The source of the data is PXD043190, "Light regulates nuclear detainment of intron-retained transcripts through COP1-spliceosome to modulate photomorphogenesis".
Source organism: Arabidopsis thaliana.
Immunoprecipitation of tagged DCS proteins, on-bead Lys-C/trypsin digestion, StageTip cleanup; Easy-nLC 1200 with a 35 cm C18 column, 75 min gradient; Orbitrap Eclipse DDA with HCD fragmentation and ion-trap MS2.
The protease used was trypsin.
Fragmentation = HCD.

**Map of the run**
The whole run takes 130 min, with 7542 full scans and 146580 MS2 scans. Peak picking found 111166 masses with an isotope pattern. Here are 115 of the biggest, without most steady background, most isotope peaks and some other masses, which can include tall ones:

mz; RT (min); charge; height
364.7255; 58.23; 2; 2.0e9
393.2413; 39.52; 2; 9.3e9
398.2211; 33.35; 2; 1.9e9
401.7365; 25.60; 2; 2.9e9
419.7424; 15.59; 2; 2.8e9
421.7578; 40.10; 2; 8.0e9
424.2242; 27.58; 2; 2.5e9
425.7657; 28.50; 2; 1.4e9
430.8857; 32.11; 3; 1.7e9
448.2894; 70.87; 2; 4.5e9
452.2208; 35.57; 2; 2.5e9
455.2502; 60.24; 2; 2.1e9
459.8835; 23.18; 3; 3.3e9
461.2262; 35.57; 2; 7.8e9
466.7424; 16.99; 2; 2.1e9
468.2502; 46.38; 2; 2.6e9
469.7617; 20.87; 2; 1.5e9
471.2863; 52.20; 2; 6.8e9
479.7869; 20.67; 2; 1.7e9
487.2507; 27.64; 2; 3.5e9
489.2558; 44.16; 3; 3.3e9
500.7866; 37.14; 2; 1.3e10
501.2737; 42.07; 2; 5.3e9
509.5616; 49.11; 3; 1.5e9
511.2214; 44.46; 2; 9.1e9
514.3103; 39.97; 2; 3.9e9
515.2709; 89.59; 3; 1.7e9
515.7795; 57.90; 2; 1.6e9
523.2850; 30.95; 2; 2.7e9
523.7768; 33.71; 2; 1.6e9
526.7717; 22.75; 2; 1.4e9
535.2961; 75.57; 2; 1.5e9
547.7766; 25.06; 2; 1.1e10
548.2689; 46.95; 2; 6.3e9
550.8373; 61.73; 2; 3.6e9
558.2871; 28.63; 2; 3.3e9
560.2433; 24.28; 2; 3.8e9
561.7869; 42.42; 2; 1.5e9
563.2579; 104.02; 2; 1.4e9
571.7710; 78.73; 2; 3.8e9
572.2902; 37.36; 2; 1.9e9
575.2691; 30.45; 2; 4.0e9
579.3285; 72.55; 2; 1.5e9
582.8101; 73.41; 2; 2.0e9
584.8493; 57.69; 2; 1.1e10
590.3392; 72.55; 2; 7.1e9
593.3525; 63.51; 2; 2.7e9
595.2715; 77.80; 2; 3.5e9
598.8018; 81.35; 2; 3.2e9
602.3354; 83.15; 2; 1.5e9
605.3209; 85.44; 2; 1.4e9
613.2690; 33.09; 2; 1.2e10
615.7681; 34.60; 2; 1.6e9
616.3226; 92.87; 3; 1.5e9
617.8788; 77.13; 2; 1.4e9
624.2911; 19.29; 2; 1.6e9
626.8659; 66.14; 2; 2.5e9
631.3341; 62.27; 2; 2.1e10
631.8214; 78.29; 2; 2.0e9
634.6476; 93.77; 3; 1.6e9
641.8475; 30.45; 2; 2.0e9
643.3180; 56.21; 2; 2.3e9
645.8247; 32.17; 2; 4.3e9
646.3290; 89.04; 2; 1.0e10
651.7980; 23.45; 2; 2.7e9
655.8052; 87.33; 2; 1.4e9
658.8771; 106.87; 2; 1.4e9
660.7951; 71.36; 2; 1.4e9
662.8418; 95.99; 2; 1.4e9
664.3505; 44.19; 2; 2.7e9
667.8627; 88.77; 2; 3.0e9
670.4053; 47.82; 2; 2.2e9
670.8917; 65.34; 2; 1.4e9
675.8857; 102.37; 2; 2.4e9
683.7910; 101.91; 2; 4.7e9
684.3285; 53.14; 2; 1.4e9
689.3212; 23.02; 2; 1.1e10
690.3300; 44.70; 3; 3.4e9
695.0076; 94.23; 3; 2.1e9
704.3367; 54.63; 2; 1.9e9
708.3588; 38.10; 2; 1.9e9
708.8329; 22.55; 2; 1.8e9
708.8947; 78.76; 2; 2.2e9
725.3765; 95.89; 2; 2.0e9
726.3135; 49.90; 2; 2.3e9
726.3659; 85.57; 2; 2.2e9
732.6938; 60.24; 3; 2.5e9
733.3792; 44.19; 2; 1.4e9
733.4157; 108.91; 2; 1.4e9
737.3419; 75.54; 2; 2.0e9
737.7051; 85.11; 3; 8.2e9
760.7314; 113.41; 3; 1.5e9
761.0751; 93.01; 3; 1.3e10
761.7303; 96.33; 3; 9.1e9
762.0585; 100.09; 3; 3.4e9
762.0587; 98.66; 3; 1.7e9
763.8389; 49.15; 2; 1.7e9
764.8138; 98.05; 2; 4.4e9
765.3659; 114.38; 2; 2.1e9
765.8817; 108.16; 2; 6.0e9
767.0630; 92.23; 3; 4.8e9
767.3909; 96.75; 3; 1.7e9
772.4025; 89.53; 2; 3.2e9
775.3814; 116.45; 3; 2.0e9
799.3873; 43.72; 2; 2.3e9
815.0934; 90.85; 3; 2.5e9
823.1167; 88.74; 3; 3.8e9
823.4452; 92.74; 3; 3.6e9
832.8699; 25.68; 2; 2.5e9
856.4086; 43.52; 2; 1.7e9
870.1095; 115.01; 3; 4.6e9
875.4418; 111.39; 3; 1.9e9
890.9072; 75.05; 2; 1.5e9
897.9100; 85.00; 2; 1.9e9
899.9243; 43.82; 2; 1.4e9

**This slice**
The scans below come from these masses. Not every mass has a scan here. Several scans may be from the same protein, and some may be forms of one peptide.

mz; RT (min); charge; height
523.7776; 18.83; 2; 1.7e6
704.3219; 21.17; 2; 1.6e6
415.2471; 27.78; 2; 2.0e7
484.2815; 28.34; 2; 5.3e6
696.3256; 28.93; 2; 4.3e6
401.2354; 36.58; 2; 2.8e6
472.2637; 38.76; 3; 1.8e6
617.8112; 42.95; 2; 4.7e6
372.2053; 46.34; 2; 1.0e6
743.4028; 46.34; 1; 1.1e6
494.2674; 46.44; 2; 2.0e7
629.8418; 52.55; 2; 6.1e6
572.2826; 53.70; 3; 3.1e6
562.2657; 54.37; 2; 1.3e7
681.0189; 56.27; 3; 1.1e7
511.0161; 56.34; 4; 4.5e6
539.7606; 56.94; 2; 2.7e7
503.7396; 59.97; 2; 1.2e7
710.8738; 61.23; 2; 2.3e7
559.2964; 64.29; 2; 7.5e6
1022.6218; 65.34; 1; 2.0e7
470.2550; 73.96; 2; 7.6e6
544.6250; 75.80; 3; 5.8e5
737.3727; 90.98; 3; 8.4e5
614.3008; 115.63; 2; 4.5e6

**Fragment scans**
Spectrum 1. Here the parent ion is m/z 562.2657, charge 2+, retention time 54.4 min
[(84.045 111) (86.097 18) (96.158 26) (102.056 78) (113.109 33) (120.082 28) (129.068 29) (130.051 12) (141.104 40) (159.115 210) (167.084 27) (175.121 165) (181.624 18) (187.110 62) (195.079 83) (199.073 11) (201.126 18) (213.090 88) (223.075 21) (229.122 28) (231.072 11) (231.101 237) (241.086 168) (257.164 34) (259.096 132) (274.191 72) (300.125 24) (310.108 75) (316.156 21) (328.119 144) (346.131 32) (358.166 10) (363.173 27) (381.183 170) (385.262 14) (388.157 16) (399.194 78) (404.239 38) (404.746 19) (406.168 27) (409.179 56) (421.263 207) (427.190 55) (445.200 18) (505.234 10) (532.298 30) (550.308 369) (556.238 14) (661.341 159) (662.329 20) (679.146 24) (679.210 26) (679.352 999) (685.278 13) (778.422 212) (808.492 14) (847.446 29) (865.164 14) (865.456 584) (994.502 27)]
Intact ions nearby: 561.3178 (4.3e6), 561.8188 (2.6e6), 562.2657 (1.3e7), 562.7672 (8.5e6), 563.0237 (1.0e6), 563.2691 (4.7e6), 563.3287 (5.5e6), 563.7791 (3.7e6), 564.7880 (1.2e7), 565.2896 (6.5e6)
Peak identities:
84.045 → E-H2O immonium
102.056 → a1
120.082 → F immonium
159.115 → int. SV-CO
175.121 → y1
187.110 → int. SV
201.126 → int. VE-CO
229.122 → int. VE
231.101 → a2
241.086 → b2-H2O
257.164 → y2-NH3
259.096 → b2
274.191 → y2
316.156 → int. ESV
328.119 → b3-H2O
346.131 → b3
358.166 → int. VEE
388.157 → int. EEF-H2O
404.239 → y3-NH3
406.168 → int. EEF
421.263 → y3
427.190 → b4-H2O
445.200 → b4
505.234 → int. VEEF
532.298 → y4-H2O
550.308 → y4
556.238 → b5-H2O
661.341 → y5-H2O
662.329 → y5-NH3
679.352 → y5
685.278 → b6-H2O
778.422 → y6
847.446 → y7-H2O
865.456 → y7
994.502 → y8
Putative peptide: EESVEEFVR
Estimated confidence: secure
Alternatives: none in contention
From: Protoporphyrinogen oxidase 1, chloroplastic (PPOX1, P55826)

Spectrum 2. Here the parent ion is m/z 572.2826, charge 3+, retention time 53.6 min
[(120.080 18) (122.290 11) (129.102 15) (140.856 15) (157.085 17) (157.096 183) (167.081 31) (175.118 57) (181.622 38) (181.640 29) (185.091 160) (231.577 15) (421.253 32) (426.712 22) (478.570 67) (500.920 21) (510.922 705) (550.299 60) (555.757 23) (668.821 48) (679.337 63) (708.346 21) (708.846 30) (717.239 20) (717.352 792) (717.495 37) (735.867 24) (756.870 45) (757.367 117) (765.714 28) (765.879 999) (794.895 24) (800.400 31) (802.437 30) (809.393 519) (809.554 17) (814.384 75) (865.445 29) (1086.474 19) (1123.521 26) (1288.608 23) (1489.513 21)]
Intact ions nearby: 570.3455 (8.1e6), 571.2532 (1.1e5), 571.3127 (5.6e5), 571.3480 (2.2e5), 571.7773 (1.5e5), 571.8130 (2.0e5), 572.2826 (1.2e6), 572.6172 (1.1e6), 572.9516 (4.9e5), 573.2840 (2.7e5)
Compared with scan 1, the neutral mass is about 591.31 Da heavier. The peaks in common include that scan's y1, y3, y4, y5 and y7.
Peak identities:
120.080 → F immonium
157.096 → a2
167.081 → b2-H2O
175.118 → y1
185.091 → b2
421.253 → y3
478.570 → y12+++
510.922 → y13+++
550.299 → y4
668.821 → y11++
679.337 → y5
708.346 → y12-H2O++
708.846 → y12-H2O++ isotope
717.352 → y12++
756.870 → y13-H2O++
757.367 → y13-NH3++
765.879 → y13++
809.393 → y14++
865.445 → y7
1123.521 → y9
Putative peptide: PSPPGREESVEEFVR
Estimated confidence: secure
Alternatives: none in contention
From: Protoporphyrinogen oxidase 1, chloroplastic (PPOX1, P55826)

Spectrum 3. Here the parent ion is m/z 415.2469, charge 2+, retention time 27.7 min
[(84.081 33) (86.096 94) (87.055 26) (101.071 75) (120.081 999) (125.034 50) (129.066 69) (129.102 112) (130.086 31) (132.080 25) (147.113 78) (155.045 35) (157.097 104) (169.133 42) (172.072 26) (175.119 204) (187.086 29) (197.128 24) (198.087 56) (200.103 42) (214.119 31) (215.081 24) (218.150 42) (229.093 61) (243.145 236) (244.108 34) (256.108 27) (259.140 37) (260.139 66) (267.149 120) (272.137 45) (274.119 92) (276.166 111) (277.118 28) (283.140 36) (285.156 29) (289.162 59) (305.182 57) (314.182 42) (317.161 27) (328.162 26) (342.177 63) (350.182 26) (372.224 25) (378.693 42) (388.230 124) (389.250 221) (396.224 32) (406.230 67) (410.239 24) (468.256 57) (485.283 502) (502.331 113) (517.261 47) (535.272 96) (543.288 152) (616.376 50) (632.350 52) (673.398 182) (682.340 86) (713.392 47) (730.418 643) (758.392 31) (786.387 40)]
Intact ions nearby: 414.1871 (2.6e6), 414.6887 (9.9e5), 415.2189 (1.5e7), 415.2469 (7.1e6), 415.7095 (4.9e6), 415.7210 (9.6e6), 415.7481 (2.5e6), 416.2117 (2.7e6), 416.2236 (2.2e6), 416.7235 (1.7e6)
Peak identities:
86.096 → L/I immonium
87.055 → N immonium
129.102 → a2
157.097 → b2
175.119 → y1
214.119 → b3
229.093 → int. GGN
259.140 → y2-NH3
276.166 → y2
285.156 → int. GNI
328.162 → b4
342.177 → int. GGNI
372.224 → y3-NH3
389.250 → y3
502.331 → y4
616.376 → y5
673.398 → y6
713.392 → y7-NH3
730.418 → y7
Putative peptide: VGGNIITR
Estimated confidence: secure
Alternatives: none in contention
From: Protoporphyrinogen oxidase 1, chloroplastic (PPOX1, P55826)

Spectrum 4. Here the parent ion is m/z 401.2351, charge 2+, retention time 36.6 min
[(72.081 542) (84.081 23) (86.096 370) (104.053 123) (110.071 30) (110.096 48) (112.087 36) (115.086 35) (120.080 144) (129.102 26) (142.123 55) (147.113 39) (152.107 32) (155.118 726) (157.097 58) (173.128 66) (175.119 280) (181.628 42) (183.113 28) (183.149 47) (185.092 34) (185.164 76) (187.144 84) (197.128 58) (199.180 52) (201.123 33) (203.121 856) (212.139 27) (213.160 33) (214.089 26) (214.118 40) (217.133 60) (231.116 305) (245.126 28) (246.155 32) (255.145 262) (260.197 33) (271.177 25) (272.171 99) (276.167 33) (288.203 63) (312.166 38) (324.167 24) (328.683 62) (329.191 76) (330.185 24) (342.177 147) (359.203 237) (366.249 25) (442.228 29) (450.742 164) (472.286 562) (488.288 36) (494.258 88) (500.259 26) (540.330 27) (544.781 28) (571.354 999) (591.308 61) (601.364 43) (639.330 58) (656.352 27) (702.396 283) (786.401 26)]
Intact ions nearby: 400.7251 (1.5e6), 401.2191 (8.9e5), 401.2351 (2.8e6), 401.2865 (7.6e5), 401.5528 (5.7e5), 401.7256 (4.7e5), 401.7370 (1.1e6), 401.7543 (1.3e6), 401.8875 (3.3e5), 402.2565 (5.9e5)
Peak identities:
72.081 → V immonium
86.096 → L/I immonium
104.053 → M immonium
112.087 → R-NH3 immonium
157.097 → int. SP-CO
173.128 → int. IS-CO
175.119 → y1
183.113 → int. IS-H2O
185.092 → int. SP
185.164 → int. VI-CO
201.123 → int. IS
203.121 → a2
213.160 → int. VI
231.116 → b2
255.145 → y2-NH3
272.171 → y2
330.185 → b3
342.177 → y3-NH3
359.203 → y3
472.286 → y4
571.354 → y5
702.396 → y6
Putative peptide: VMVISPR
Estimated confidence: secure
Alternatives: none in contention
From: Starch synthase 1, chloroplastic/amyloplastic (SS1, Q9FNF2)

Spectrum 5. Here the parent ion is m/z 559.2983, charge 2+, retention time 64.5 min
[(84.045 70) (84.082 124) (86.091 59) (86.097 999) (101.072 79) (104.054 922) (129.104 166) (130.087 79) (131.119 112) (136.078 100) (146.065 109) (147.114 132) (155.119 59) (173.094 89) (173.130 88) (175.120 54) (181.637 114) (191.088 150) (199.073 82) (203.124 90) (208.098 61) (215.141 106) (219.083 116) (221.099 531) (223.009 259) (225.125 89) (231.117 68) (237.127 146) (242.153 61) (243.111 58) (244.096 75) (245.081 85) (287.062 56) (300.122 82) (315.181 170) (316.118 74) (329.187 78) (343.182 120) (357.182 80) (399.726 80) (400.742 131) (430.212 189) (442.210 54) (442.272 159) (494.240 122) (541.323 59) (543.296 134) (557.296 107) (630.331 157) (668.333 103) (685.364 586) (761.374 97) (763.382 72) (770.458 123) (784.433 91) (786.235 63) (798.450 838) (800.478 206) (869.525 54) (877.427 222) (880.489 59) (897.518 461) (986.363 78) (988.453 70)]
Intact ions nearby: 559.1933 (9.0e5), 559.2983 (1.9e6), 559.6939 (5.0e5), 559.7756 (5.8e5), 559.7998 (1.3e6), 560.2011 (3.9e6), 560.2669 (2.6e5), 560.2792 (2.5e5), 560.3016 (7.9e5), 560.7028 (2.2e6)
Peak identities:
84.045 → E-H2O immonium
84.082 → K-NH3 immonium
86.097 → L/I immonium
101.072 → Q immonium
104.054 → M immonium
221.099 → y2
242.153 → int. QI
244.096 → int. DQ
329.187 → b3
343.182 → b6++
357.182 → int. IDQ
399.726 → b7++
442.272 → b4
557.296 → b5
668.333 → b6-NH3
685.364 → b6
770.458 → a7
798.450 → b7
869.525 → a8
880.489 → b8-NH3
897.518 → b8
Putative peptide: KEAIDQIVMA
Estimated confidence: secure
Alternatives: none in contention
From: Starch synthase 1, chloroplastic/amyloplastic (SS1, Q9FNF2)

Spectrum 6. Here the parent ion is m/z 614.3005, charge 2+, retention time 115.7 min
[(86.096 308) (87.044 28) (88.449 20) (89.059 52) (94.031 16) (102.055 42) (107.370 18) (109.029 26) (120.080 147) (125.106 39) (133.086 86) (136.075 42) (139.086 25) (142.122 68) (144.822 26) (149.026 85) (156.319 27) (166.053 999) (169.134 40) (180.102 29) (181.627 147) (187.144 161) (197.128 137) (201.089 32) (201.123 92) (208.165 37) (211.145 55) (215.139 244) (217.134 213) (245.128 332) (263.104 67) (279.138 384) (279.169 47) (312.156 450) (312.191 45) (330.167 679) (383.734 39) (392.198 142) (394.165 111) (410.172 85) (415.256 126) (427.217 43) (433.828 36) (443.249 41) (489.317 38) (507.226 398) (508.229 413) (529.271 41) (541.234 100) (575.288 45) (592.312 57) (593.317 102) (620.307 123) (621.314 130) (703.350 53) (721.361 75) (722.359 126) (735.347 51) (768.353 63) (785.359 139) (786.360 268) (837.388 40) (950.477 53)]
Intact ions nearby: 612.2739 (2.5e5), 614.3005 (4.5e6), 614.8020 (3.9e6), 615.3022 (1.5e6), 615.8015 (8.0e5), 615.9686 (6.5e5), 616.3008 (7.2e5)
Peak identities:
86.096 → L/I immonium
102.055 → y1-CH4SO
120.080 → F immonium
166.053 → y1
187.144 → a2
197.128 → b2-H2O
211.145 → int. LP
215.139 → b2
217.134 → int. PF-CO
245.128 → int. PF
263.104 → int. FD
279.138 → y2
312.156 → b3-H2O
330.167 → b3
392.198 → int. PFF
394.165 → y3
410.172 → int. FFD
415.256 → a4
427.217 → int. TDLP
443.249 → b4
507.226 → int. PFFD
541.234 → y4
620.307 → int. PFFDL
721.361 → y6-CH4SO
785.359 → y6
Putative peptide: LTDLPFFDLM[Oxidation]
Estimated confidence: secure
Alternatives: none in contention
From: Protoporphyrinogen oxidase 1, chloroplastic (PPOX1, P55826)

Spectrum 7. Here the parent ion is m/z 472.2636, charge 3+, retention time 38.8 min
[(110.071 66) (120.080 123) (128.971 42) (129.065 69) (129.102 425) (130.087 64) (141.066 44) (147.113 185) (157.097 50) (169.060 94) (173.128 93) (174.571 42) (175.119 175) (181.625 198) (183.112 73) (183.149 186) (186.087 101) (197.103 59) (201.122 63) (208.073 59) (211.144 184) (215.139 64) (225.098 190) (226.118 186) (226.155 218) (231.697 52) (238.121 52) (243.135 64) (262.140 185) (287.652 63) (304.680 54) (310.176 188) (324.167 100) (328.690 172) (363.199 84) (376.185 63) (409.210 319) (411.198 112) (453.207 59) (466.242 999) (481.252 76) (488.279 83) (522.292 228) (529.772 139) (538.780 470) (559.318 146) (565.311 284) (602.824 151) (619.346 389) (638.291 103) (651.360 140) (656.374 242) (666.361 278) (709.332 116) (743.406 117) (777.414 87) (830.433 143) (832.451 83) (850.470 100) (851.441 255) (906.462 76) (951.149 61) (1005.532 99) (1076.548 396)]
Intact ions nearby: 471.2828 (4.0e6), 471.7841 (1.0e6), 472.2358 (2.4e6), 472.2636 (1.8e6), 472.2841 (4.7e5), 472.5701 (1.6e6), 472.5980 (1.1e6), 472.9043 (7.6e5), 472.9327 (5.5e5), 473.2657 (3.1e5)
Peak identities:
120.080 → F immonium
129.102 → int. VG-CO
157.097 → int. VG
173.128 → int. TV-CO
175.119 → y1
183.112 → int. TV-H2O
183.149 → a2
186.087 → int. QG
201.122 → int. TV
211.144 → b2
226.118 → int. PQ
226.155 → int. PK
411.198 → int. PQGQ
466.242 → y4
481.252 → y9-H2O++
529.772 → y10-H2O++
538.780 → y10++
565.311 → y5
602.824 → y11++
651.360 → y12++
666.361 → y6
850.470 → b8
851.441 → y8
1076.548 → y10
Putative peptide: LPKPQGQTVGSFR
Estimated confidence: secure
Alternatives: none in contention
From: Protoporphyrinogen oxidase 1, chloroplastic (PPOX1, P55826)

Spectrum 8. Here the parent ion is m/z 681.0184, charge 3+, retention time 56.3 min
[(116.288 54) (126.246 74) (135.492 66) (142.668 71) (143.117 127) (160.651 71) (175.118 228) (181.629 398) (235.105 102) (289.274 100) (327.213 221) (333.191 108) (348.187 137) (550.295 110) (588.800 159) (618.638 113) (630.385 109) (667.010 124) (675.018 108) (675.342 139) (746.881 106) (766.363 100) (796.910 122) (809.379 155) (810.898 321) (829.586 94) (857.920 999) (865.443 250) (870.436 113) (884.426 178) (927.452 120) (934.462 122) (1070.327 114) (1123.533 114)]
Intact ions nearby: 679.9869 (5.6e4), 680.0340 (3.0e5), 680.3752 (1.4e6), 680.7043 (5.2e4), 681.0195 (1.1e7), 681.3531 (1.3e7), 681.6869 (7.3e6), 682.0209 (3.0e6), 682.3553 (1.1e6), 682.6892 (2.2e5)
Compared with scan 2, the neutral mass is about 326.21 Da heavier. Shared peaks include that scan's y1, y4, y7 and y9.
Peak identities:
143.117 → a2
175.118 → y1
327.213 → b3
550.295 → y4
588.800 → b11++
675.018 → precursor-H2O+++
675.342 → precursor-NH3+++
810.898 → b15++
857.920 → y15++
865.443 → y7
884.426 → b16++
927.452 → y16-NH3++
1123.533 → y9
Putative peptide: GIRPSPPGREESVEEFVR
Estimated confidence: probable
Alternatives: none in contention
From: Protoporphyrinogen oxidase 1, chloroplastic (PPOX1, P55826)

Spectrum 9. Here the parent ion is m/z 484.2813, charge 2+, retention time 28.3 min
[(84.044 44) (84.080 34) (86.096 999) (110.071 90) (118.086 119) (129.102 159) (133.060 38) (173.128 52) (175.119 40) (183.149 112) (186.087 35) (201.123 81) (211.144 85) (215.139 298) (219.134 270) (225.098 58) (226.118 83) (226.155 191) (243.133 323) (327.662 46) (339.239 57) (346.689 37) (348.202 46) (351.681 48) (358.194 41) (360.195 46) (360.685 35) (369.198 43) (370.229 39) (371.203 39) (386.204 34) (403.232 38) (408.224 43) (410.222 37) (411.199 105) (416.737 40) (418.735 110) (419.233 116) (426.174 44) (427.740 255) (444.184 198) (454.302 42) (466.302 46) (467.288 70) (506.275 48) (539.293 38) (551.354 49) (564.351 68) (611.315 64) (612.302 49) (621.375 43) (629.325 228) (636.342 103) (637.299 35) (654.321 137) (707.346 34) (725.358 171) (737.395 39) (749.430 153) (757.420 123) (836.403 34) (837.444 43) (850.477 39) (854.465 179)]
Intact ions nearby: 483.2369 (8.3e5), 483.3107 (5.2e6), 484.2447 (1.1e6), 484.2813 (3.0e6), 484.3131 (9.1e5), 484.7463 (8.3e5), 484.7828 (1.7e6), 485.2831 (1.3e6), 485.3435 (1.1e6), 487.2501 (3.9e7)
Relative to scan 7, this peptide measures about 447.22 Da lighter. The peaks in common include scan 7's b2 and b8. Moved by the same mass, divided by the ion's charge: that scan's y5 to 118.086 (y1 here), y6 to 219.134 (y2 here), y10 to 629.325 (y6 here), y12++ to 427.740 (y8++ here).
Peak identities:
84.044 → Q-NH3 immonium
84.080 → K-NH3 immonium
86.096 → L/I immonium
118.086 → y1
183.149 → a2
186.087 → int. QG
201.123 → y2-H2O
211.144 → b2
219.134 → y2
226.118 → int. PQ
226.155 → int. PK
339.239 → b3
386.204 → y4-H2O
411.199 → int. PQGQ
416.737 → b8-H2O++
418.735 → y8-H2O++
419.233 → y8-H2O++ isotope
427.740 → y8++
564.351 → b5
611.315 → y6-H2O
612.302 → y6-NH3
621.375 → b6
629.325 → y6
636.342 → int. PKPQGQ
749.430 → b7
757.420 → y7
837.444 → y8-NH3
850.477 → b8
854.465 → y8
Putative peptide: LPKPQGQTV
Estimated confidence: secure
Alternatives: none in contention
From: Protoporphyrinogen oxidase 1, chloroplastic (PPOX1, P55826)

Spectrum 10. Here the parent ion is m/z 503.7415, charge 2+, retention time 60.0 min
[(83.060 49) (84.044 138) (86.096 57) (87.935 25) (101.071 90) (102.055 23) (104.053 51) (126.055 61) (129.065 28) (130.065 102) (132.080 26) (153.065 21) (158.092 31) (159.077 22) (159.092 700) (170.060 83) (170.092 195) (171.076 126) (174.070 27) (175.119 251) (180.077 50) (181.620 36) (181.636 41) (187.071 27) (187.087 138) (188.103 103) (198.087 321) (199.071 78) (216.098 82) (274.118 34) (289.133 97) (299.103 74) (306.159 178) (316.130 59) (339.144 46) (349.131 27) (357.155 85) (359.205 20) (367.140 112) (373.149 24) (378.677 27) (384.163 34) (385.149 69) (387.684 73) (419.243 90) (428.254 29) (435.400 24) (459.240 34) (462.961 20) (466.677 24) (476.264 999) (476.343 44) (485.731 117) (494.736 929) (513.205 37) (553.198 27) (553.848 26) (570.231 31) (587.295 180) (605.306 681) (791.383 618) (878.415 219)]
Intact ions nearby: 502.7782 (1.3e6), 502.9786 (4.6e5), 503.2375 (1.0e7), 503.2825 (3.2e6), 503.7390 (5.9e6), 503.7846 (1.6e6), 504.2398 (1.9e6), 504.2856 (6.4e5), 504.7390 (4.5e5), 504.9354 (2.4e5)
Peak identities:
84.044 → E-H2O immonium
86.096 → L/I immonium
101.071 → a1
102.055 → E immonium
104.053 → M immonium
158.092 → y1-NH3
159.077 → int. EG-CO
159.092 → W immonium
175.119 → y1
187.071 → int. EG
188.103 → a2
198.087 → b2-H2O
199.071 → b2-NH3
216.098 → b2
274.118 → int. SW
289.133 → y2-NH3
306.159 → y2
316.130 → int. WE
373.149 → int. WEG
384.163 → b3-H2O
385.149 → b3-NH3
387.684 → y6-NH3++
419.243 → y3
459.240 → y4-NH3
476.264 → y4
494.736 → precursor-H2O++
513.205 → b4-H2O
570.231 → b5-H2O
587.295 → y5-H2O
605.306 → y5
791.383 → y6
878.415 → y7
Putative peptide: QSWEGLMR
Estimated confidence: secure
Alternatives: none in contention
From: Starch synthase 1, chloroplastic/amyloplastic (SS1, Q9FNF2)

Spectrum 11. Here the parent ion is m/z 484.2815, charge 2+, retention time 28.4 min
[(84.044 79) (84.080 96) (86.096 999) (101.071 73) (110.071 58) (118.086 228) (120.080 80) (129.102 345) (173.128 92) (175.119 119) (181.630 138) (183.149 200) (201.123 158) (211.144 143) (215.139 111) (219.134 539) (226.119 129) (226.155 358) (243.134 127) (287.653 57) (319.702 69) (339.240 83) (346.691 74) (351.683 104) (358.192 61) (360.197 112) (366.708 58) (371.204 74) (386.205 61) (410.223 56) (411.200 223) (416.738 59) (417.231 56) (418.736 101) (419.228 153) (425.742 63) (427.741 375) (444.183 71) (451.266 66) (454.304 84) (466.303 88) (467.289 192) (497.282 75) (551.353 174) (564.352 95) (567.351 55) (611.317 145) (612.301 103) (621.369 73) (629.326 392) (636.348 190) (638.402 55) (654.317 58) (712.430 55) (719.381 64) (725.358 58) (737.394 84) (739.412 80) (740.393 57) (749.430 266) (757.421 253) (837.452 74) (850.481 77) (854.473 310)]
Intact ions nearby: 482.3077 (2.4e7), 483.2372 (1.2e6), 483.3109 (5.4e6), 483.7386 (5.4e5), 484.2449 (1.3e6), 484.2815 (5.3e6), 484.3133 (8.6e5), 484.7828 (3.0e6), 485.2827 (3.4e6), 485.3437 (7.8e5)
The same precursor as scan 9 and at about the same time. Recurring here: scan 9's b7, b8, y1, y2, y6, y7, y8 and y8++.
Peak identities:
84.044 → Q-NH3 immonium
84.080 → K-NH3 immonium
86.096 → L/I immonium
101.071 → Q immonium
118.086 → y1
183.149 → a2
201.123 → y2-H2O
211.144 → b2
219.134 → y2
226.119 → int. PQ
226.155 → int. PK
339.240 → b3
366.708 → b7-NH3++
386.205 → y4-H2O
411.200 → int. PQGQ
416.738 → b8-H2O++
417.231 → b8-NH3++
418.736 → y8-H2O++
419.228 → y8-NH3++
425.742 → b8++
427.741 → y8++
451.266 → int. PKPQ
564.352 → b5
611.317 → y6-H2O
612.301 → y6-NH3
621.369 → b6
629.326 → y6
636.348 → int. PKPQGQ
739.412 → y7-H2O
740.393 → y7-NH3
749.430 → b7
757.421 → y7
837.452 → y8-NH3
850.481 → b8
854.473 → y8
Putative peptide: LPKPQGQTV
Estimated confidence: secure
Alternatives: none in contention
From: Protoporphyrinogen oxidase 1, chloroplastic (PPOX1, P55826)

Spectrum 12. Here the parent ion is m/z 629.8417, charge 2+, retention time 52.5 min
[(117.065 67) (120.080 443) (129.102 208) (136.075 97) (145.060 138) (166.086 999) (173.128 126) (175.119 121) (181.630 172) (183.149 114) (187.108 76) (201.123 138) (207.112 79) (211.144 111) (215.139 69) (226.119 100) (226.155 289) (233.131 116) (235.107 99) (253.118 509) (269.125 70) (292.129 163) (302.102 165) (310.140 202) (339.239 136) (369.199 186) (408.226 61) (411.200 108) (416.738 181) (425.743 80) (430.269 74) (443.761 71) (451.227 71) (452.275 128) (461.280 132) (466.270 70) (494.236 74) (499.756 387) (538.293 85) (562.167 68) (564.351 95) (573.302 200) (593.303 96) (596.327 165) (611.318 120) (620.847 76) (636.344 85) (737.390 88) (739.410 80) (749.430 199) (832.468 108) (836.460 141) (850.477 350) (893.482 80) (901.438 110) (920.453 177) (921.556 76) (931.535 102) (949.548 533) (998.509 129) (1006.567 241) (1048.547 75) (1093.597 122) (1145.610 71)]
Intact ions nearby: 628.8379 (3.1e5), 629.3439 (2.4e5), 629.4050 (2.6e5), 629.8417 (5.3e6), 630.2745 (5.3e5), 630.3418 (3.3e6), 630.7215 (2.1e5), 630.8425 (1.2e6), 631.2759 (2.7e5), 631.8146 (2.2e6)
Relative to scan 7, this peptide measures about 156.10 Da lighter. The peaks in common include that scan's b2 and b8. Moved by the same mass, divided by the ion's charge: scan 7's y4 to 310.140 (y3 here), y10 to 920.453 (y9 here), y12++ to 573.302 (y11++ here).
Peak identities:
117.065 → int. GS-CO
120.080 → F immonium
145.060 → int. GS
166.086 → y1
173.128 → int. TV-CO
183.149 → a2
201.123 → int. TV
211.144 → b2
226.119 → int. PQ
226.155 → int. PK
235.107 → y2-H2O
253.118 → y2
292.129 → y3-H2O
310.140 → y3
339.239 → b3
411.200 → int. PQGQ
416.738 → b8-H2O++
425.743 → b8++
466.270 → b9-H2O++
538.293 → b11-H2O++
564.351 → b5
573.302 → y11++
611.318 → int. PQGQTV
636.344 → int. PKPQGQ
749.430 → b7
832.468 → b8-H2O
850.477 → b8
920.453 → y9
921.556 → a9
931.535 → b9-H2O
949.548 → b9
1006.567 → b10
1048.547 → y10
1093.597 → b11
Putative peptide: LPKPQGQTVGSF
Estimated confidence: secure
Alternatives: none in contention
From: Protoporphyrinogen oxidase 1, chloroplastic (PPOX1, P55826)

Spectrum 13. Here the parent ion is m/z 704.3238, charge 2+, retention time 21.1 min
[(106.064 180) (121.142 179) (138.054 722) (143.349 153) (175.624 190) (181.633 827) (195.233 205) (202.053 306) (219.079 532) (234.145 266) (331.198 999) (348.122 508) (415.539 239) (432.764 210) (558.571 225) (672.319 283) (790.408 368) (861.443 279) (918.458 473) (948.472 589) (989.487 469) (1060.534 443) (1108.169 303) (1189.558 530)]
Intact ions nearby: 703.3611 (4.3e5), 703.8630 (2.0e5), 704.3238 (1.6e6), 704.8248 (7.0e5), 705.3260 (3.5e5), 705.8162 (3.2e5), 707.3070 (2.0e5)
Peak identities:
219.079 → b2
234.145 → y2
331.198 → y3
348.122 → b3
918.458 → y9
989.487 → y10
1060.534 → y11
1189.558 → y12
Putative peptide: AM[Oxidation]EAASESANVPSK
Estimated confidence: probable
Alternatives: none in contention
From: Ras-related protein RABA1c (RABA1C, Q9FK68)

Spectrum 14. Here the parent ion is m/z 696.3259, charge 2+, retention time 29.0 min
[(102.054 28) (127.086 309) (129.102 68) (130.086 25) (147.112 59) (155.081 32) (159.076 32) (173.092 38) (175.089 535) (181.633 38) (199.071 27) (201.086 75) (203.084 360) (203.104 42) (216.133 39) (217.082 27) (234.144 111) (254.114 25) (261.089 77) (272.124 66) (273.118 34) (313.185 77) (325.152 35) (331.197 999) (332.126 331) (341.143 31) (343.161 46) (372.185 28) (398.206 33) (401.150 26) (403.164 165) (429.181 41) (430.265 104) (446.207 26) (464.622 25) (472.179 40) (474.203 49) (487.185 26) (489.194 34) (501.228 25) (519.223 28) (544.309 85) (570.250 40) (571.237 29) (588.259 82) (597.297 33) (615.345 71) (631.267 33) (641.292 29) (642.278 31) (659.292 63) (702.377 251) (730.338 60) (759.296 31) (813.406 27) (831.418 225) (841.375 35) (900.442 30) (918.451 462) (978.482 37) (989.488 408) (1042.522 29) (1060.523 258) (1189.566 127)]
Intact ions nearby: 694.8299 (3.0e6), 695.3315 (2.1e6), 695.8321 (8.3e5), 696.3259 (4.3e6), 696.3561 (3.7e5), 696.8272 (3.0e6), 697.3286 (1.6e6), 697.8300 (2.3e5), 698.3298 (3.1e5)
Against scan 13, the neutral mass is about 16.00 Da lighter. Recurring here: that scan's y2, y3, y9, y10, y11 and y12. Shifted by that mass: that scan's b2 to 203.084, b3 to 332.126.
Peak identities:
102.054 → E immonium
129.102 → y1-H2O
130.086 → y1-NH3
147.112 → y1
159.076 → int. AS
173.092 → int. EA-CO
175.089 → a2
199.071 → int. SE-H2O
201.086 → int. EA
203.084 → b2
216.133 → y2-H2O
217.082 → int. SE
234.144 → y2
254.114 → int. EAA-H2O
261.089 → int. ME
272.124 → int. EAA
273.118 → int. SAN
313.185 → y3-H2O
331.197 → y3
332.126 → b3
372.185 → int. SANV
398.206 → int. NVPS
403.164 → b4
430.265 → y4
446.207 → a5
474.203 → b5
544.309 → y5
615.345 → y6
702.377 → y7
759.296 → b8-H2O
813.406 → y8-H2O
831.418 → y8
900.442 → y9-H2O
918.451 → y9
989.488 → y10
1042.522 → y11-H2O
1060.523 → y11
1189.566 → y12
Putative peptide: AMEAASESANVPSK
Estimated confidence: secure
Alternatives: none in contention
From: Ras-related protein RABA1c (RABA1C, Q9FK68)

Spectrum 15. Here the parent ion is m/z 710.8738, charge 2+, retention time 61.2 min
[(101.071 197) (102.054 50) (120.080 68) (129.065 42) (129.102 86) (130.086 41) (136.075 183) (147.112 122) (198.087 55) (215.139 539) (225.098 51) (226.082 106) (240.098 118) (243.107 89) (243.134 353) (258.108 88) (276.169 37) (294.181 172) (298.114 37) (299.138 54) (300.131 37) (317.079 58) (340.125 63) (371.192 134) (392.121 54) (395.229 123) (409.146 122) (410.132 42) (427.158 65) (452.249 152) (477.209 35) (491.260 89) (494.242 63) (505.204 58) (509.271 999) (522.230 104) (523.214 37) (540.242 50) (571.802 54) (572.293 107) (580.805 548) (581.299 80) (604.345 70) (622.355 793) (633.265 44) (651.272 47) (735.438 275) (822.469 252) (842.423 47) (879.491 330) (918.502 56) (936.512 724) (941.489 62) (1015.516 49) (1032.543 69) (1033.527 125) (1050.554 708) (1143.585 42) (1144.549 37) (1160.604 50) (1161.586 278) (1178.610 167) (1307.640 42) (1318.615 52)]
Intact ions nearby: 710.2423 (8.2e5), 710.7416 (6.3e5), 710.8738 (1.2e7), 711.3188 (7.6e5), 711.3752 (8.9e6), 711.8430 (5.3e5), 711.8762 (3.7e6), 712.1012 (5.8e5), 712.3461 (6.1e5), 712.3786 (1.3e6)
Peak identities:
101.071 → Q immonium
102.054 → E immonium
120.080 → F immonium
129.102 → y1-H2O
130.086 → y1-NH3
147.112 → y1
215.139 → a2
240.098 → int. EQ-H2O
243.107 → int. QN
243.134 → b2
258.108 → int. EQ
276.169 → y2-H2O
294.181 → y2
300.131 → int. QNG
371.192 → b3
395.229 → y3
452.249 → y4
491.260 → y5-H2O
509.271 → y5
580.805 → y12-H2O++
581.299 → y12-NH3++
604.345 → y6-H2O
622.355 → y6
735.438 → y7
822.469 → y8
879.491 → y9
918.502 → y10-H2O
936.512 → y10
1032.543 → y11-H2O
1033.527 → y11-NH3
1050.554 → y11
1160.604 → y12-H2O
1161.586 → y12-NH3
1178.610 → y12
Putative peptide: LEQNGGSIIGGTFK
Estimated confidence: secure
Alternatives: none in contention
From: Protoporphyrinogen oxidase 1, chloroplastic (PPOX1, P55826)

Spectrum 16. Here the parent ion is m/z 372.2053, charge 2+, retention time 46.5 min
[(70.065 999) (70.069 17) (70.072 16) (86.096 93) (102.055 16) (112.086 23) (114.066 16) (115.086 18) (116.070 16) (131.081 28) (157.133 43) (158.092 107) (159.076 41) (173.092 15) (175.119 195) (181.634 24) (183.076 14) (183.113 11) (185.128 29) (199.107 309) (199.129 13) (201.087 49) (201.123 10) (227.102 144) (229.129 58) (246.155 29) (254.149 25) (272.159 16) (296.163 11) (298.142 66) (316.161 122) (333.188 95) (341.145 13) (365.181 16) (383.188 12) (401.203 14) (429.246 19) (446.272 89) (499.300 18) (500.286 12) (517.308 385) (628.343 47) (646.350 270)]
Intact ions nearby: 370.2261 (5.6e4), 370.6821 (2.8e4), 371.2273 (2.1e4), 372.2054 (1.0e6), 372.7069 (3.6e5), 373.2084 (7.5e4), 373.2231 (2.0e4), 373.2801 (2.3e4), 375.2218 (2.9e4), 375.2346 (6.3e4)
Peak identities:
70.065 → P immonium
86.096 → L/I immonium
102.055 → E immonium
112.086 → R-NH3 immonium
131.081 → int. SA-CO
157.133 → int. AI-CO
158.092 → y1-NH3
159.076 → int. SA
173.092 → int. EA-CO
175.119 → y1
183.076 → int. EA-H2O
183.113 → int. IS-H2O
185.128 → int. AI
199.107 → a2
201.087 → int. EA
201.123 → int. IS
227.102 → b2
229.129 → y2-NH3
246.155 → y2
254.149 → int. AIS-H2O
272.159 → int. AIS
298.142 → b3
316.161 → y3-NH3
333.188 → y3
401.203 → int. EAIS
429.246 → y4-NH3
446.272 → y4
499.300 → y5-H2O
500.286 → y5-NH3
517.308 → y5
628.343 → y6-H2O
646.350 → y6
Putative peptide: PEAISAR
Estimated confidence: secure
Alternatives: none in contention
From: Protoporphyrinogen oxidase 1, chloroplastic (PPOX1, P55826)

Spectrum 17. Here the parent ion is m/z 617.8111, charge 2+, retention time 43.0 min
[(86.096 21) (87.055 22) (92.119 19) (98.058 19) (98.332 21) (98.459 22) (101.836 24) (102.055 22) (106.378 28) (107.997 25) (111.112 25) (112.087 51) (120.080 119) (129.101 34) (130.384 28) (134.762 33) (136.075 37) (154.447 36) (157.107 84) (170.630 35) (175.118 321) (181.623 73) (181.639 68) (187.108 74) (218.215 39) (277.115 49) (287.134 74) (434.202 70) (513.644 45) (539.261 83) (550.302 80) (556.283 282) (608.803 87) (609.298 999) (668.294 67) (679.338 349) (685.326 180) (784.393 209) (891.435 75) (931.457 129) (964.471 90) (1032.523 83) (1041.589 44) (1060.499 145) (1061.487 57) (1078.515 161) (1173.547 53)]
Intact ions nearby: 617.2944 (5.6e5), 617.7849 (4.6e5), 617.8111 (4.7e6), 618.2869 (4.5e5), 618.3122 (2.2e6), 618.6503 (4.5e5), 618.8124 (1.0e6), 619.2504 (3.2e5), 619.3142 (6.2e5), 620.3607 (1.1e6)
Peak identities:
86.096 → L/I immonium
87.055 → N immonium
102.055 → E immonium
112.087 → R-NH3 immonium
120.080 → F immonium
157.107 → y1-H2O
175.118 → y1
277.115 → int. FE
287.134 → y2-NH3
434.202 → y3-NH3
539.261 → b5-NH3
550.302 → y4
556.283 → b5
608.803 → precursor-H2O++
609.298 → precursor-NH3++
668.294 → b6-NH3
679.338 → y5
685.326 → b6
784.393 → b7
931.457 → b8
964.471 → y8
1060.499 → b9
1061.487 → y9-NH3
1078.515 → y9
Putative peptide: RNLGDEVFER
Estimated confidence: secure
Alternatives: none in contention
From: Protoporphyrinogen oxidase 1, chloroplastic (PPOX1, P55826)

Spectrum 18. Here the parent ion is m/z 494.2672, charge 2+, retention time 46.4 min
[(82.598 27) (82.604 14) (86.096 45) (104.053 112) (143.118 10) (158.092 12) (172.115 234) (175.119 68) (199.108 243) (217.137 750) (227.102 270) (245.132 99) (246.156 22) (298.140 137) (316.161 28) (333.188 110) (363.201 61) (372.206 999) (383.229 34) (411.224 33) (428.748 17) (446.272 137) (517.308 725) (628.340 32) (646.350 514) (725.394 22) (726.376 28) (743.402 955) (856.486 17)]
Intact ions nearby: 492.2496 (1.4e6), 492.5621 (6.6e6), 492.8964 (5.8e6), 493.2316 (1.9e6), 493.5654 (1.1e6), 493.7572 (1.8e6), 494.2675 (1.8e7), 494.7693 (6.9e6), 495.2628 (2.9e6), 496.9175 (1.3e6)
Against scan 16, the neutral mass is about 244.12 Da heavier. The peaks in common include that scan's y1, y2, y3, y4, y5 and y6.
Peak identities:
86.096 → L/I immonium
104.053 → M immonium
158.092 → y1-NH3
175.119 → y1
199.108 → int. PE-CO
217.137 → a2
227.102 → int. PE
245.132 → b2
246.156 → y2
298.140 → int. PEA
316.161 → y3-NH3
333.188 → y3
363.201 → y7-H2O++
372.206 → y7++
411.224 → int. LPEA
428.748 → y8++
446.272 → y4
517.308 → y5
628.340 → y6-H2O
646.350 → y6
725.394 → y7-H2O
726.376 → y7-NH3
743.402 → y7
856.486 → y8
Putative peptide: MLPEAISAR
Estimated confidence: secure
Alternatives: none in contention
From: Protoporphyrinogen oxidase 1, chloroplastic (PPOX1, P55826)

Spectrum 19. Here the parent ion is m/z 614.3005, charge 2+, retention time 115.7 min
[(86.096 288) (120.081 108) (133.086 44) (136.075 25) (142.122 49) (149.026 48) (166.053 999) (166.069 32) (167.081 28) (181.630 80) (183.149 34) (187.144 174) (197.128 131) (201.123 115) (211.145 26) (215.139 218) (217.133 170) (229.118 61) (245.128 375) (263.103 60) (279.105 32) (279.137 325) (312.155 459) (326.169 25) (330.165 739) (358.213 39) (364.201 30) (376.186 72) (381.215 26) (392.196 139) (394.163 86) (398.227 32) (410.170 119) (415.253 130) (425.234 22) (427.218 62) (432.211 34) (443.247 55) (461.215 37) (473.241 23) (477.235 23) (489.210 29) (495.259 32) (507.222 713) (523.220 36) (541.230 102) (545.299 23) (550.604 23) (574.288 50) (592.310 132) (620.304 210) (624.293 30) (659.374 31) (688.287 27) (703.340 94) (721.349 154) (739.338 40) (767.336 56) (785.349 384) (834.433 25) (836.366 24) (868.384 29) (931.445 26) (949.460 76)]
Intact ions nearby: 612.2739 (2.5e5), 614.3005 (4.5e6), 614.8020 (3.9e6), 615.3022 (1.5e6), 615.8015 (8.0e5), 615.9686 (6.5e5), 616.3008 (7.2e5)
Same precursor as scan 6 and at about the same time. Shared peaks include scan 6's b2, b3, b4, y1, y2, y3, y4 and y6.
Peak identities:
86.096 → L/I immonium
120.081 → F immonium
166.053 → y1
183.149 → int. LP-CO
187.144 → a2
197.128 → b2-H2O
201.123 → int. DL-CO
211.145 → int. LP
215.139 → b2
217.133 → int. PF-CO
229.118 → int. DL
245.128 → int. PF
263.103 → int. FD
279.137 → y2
312.155 → b3-H2O
326.169 → int. DLP
330.165 → b3
358.213 → int. LPF
376.186 → int. FDL
392.196 → int. PFF
394.163 → y3
410.170 → int. FFD
415.253 → a4
425.234 → b4-H2O
427.218 → int. TDLP
443.247 → b4
473.241 → int. DLPF
477.235 → y4-CH4SO
507.222 → int. PFFD
523.220 → y4-H2O
541.230 → y4
620.304 → int. PFFDL
688.287 → y5
721.349 → y6-CH4SO
767.336 → y6-H2O
785.349 → y6
834.433 → b7
931.445 → b8-H2O
949.460 → b8
Putative peptide: LTDLPFFDLM[Oxidation]
Estimated confidence: secure
Alternatives: none in contention
From: Protoporphyrinogen oxidase 1, chloroplastic (PPOX1, P55826)

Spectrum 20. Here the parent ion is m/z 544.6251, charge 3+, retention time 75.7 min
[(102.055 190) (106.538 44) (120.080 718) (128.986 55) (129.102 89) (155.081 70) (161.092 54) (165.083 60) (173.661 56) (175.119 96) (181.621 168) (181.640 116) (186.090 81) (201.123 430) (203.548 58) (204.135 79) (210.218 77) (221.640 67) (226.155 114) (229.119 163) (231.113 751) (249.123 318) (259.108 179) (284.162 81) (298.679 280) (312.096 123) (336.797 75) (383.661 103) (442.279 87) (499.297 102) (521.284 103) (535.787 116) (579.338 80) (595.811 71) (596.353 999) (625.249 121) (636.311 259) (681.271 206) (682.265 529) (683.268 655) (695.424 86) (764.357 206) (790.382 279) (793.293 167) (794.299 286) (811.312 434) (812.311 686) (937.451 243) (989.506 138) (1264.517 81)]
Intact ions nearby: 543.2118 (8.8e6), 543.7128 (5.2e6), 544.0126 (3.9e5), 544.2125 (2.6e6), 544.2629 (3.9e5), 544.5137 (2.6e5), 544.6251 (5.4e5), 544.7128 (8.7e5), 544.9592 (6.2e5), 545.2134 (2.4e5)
Peak identities:
120.080 → F immonium
175.119 → y1
221.640 → y4++
298.679 → y6++
442.279 → y4
499.297 → y5
521.284 → b5
595.811 → b12++
596.353 → y6
636.311 → b6
695.424 → y7
790.382 → b8
937.451 → b9
Putative peptide: HGNLVDPGFVPGPGLR
Estimated confidence: secure
Alternatives: none in contention
From: NEDD8-activating enzyme E1 catalytic subunit (ECR1, O65041)

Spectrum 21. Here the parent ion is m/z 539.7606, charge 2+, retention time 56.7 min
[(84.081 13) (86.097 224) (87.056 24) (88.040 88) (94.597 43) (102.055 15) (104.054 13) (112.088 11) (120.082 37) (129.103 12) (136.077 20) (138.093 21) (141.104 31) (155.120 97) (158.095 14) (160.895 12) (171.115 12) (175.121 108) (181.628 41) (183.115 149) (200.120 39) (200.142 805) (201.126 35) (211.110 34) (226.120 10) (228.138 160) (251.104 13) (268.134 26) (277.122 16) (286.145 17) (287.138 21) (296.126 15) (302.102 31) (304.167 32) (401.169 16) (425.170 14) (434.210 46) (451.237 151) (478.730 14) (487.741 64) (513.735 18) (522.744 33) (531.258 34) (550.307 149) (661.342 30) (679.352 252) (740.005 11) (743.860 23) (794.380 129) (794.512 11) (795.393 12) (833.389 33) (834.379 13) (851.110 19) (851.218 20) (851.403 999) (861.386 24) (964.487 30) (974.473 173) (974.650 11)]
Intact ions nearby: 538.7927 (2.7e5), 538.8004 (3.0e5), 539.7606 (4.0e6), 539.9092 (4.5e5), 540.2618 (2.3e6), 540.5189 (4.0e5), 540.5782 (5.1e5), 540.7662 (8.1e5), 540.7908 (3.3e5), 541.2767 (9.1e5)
Compared with scan 17, the neutral mass is about 156.10 Da lighter. Recurring here: that scan's y1, y4, y5 and y8.
Peak identities:
86.097 → L/I immonium
87.056 → a1
88.040 → D immonium
102.055 → E immonium
112.088 → R-NH3 immonium
120.082 → F immonium
158.095 → y1-NH3
171.115 → int. LG
175.121 → y1
200.142 → a2
211.110 → b2-NH3
228.138 → b2
268.134 → b3-NH3
277.122 → int. FE
286.145 → int. LGD
287.138 → y2-NH3
302.102 → int. GDE
304.167 → y2
434.210 → y3-NH3
451.237 → y3
531.258 → precursor-NH3++
550.307 → y4
661.342 → y5-H2O
679.352 → y5
794.380 → y6
833.389 → y7-H2O
834.379 → y7-NH3
851.403 → y7
964.487 → y8
Putative peptide: NLGDEVFER
Estimated confidence: secure
Alternatives: none in contention
From: Protoporphyrinogen oxidase 1, chloroplastic (PPOX1, P55826)

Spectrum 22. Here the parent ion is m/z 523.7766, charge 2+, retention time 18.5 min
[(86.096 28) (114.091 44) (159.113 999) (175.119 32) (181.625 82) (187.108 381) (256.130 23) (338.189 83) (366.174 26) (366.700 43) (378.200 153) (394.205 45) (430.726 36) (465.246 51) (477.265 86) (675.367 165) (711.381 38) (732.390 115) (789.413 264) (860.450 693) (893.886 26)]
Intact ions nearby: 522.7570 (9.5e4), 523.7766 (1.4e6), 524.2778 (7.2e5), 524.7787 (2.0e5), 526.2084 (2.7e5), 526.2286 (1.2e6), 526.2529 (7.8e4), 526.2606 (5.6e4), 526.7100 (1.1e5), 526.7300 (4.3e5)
Peak identities:
159.113 → a2
187.108 → b2
256.130 → int. GPT
338.189 → y7++
366.700 → y8++
378.200 → y4
430.726 → y10++
477.265 → y5
675.367 → y7
732.390 → y8
789.413 → y9
860.450 → y10
Putative peptide: SVAGGPTVGSSK
Estimated confidence: secure
Alternatives: none in contention
From: Protoporphyrinogen oxidase 1, chloroplastic (PPOX1, P55826)

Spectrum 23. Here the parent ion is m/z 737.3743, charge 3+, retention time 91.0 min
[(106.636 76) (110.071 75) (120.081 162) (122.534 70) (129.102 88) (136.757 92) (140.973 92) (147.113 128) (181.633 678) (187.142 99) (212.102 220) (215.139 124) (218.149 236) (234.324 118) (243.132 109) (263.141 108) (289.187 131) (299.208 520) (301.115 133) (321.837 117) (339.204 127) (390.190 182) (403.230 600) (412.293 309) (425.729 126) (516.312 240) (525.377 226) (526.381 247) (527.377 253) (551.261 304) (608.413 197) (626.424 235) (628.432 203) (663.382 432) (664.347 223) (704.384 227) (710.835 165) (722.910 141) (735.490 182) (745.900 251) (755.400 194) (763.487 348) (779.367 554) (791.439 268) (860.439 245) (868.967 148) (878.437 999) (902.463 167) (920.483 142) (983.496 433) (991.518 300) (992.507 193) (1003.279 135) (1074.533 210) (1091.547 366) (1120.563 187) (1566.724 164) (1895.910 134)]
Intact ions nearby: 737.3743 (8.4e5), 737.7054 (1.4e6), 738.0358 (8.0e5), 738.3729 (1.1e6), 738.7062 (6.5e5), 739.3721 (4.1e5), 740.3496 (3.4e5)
Peak identities: no assignments
Putative peptide: unassigned
Seems to contain ions of: LGEHNIDVLEGNEQFINAAK, charge 3, m/z 737.71; its peaks: y1 147.113, y2 218.149, y3 289.187, y4 403.230, y5 516.312, b5 551.261, y6 663.382, b7 779.367, y7 791.439, b8 878.437, y8 920.483, b9 991.518, y10 1091.547, b10 1120.563

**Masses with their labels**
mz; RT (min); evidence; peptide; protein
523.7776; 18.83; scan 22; SVAGGPTVGSSK; PPOX1
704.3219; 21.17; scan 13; AM[Oxidation]EAASESANVPSK; RABA1C
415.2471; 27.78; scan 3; VGGNIITR; PPOX1
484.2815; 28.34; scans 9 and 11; LPKPQGQTV; PPOX1
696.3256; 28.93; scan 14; AMEAASESANVPSK; RABA1C
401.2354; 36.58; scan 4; VMVISPR; SS1
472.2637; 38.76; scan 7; LPKPQGQTVGSFR; PPOX1
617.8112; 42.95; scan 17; RNLGDEVFER; PPOX1
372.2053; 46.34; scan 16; PEAISAR; PPOX1
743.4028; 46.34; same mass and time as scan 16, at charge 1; PEAISAR; PPOX1
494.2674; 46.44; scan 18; MLPEAISAR; PPOX1
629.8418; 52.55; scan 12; LPKPQGQTVGSF; PPOX1
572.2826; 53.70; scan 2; PSPPGREESVEEFVR; PPOX1
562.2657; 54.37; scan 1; EESVEEFVR; PPOX1
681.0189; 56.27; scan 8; GIRPSPPGREESVEEFVR; PPOX1
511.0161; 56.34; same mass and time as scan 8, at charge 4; GIRPSPPGREESVEEFVR; PPOX1
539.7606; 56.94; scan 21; NLGDEVFER; PPOX1
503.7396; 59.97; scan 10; QSWEGLMR; SS1
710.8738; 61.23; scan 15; LEQNGGSIIGGTFK; PPOX1
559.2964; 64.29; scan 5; KEAIDQIVMA; SS1
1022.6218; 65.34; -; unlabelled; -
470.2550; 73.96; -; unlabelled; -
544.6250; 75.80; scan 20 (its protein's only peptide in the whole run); HGNLVDPGFVPGPGLR; ECR1 (rests on one peptide)
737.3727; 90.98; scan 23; unlabelled; -
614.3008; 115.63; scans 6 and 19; LTDLPFFDLM[Oxidation]; PPOX1

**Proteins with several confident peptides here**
- Scans 1, 2, 3, 6, 7, 8, 9, 11, 12, 15, 16, 17, 18, 19, 21 and 22: 14 peptides of Protoporphyrinogen oxidase 1, chloroplastic (PPOX1, P55826). These scans cover residues 35-46, 95-102, 159-168, 182-209, 238-251, 268-280 and 285-293 of its 537 residues.
- Scans 4, 5 and 10: 3 peptides of Starch synthase 1, chloroplastic/amyloplastic (SS1, Q9FNF2). These scans cover residues 105-114, 178-184 and 614-621 of its 652 residues.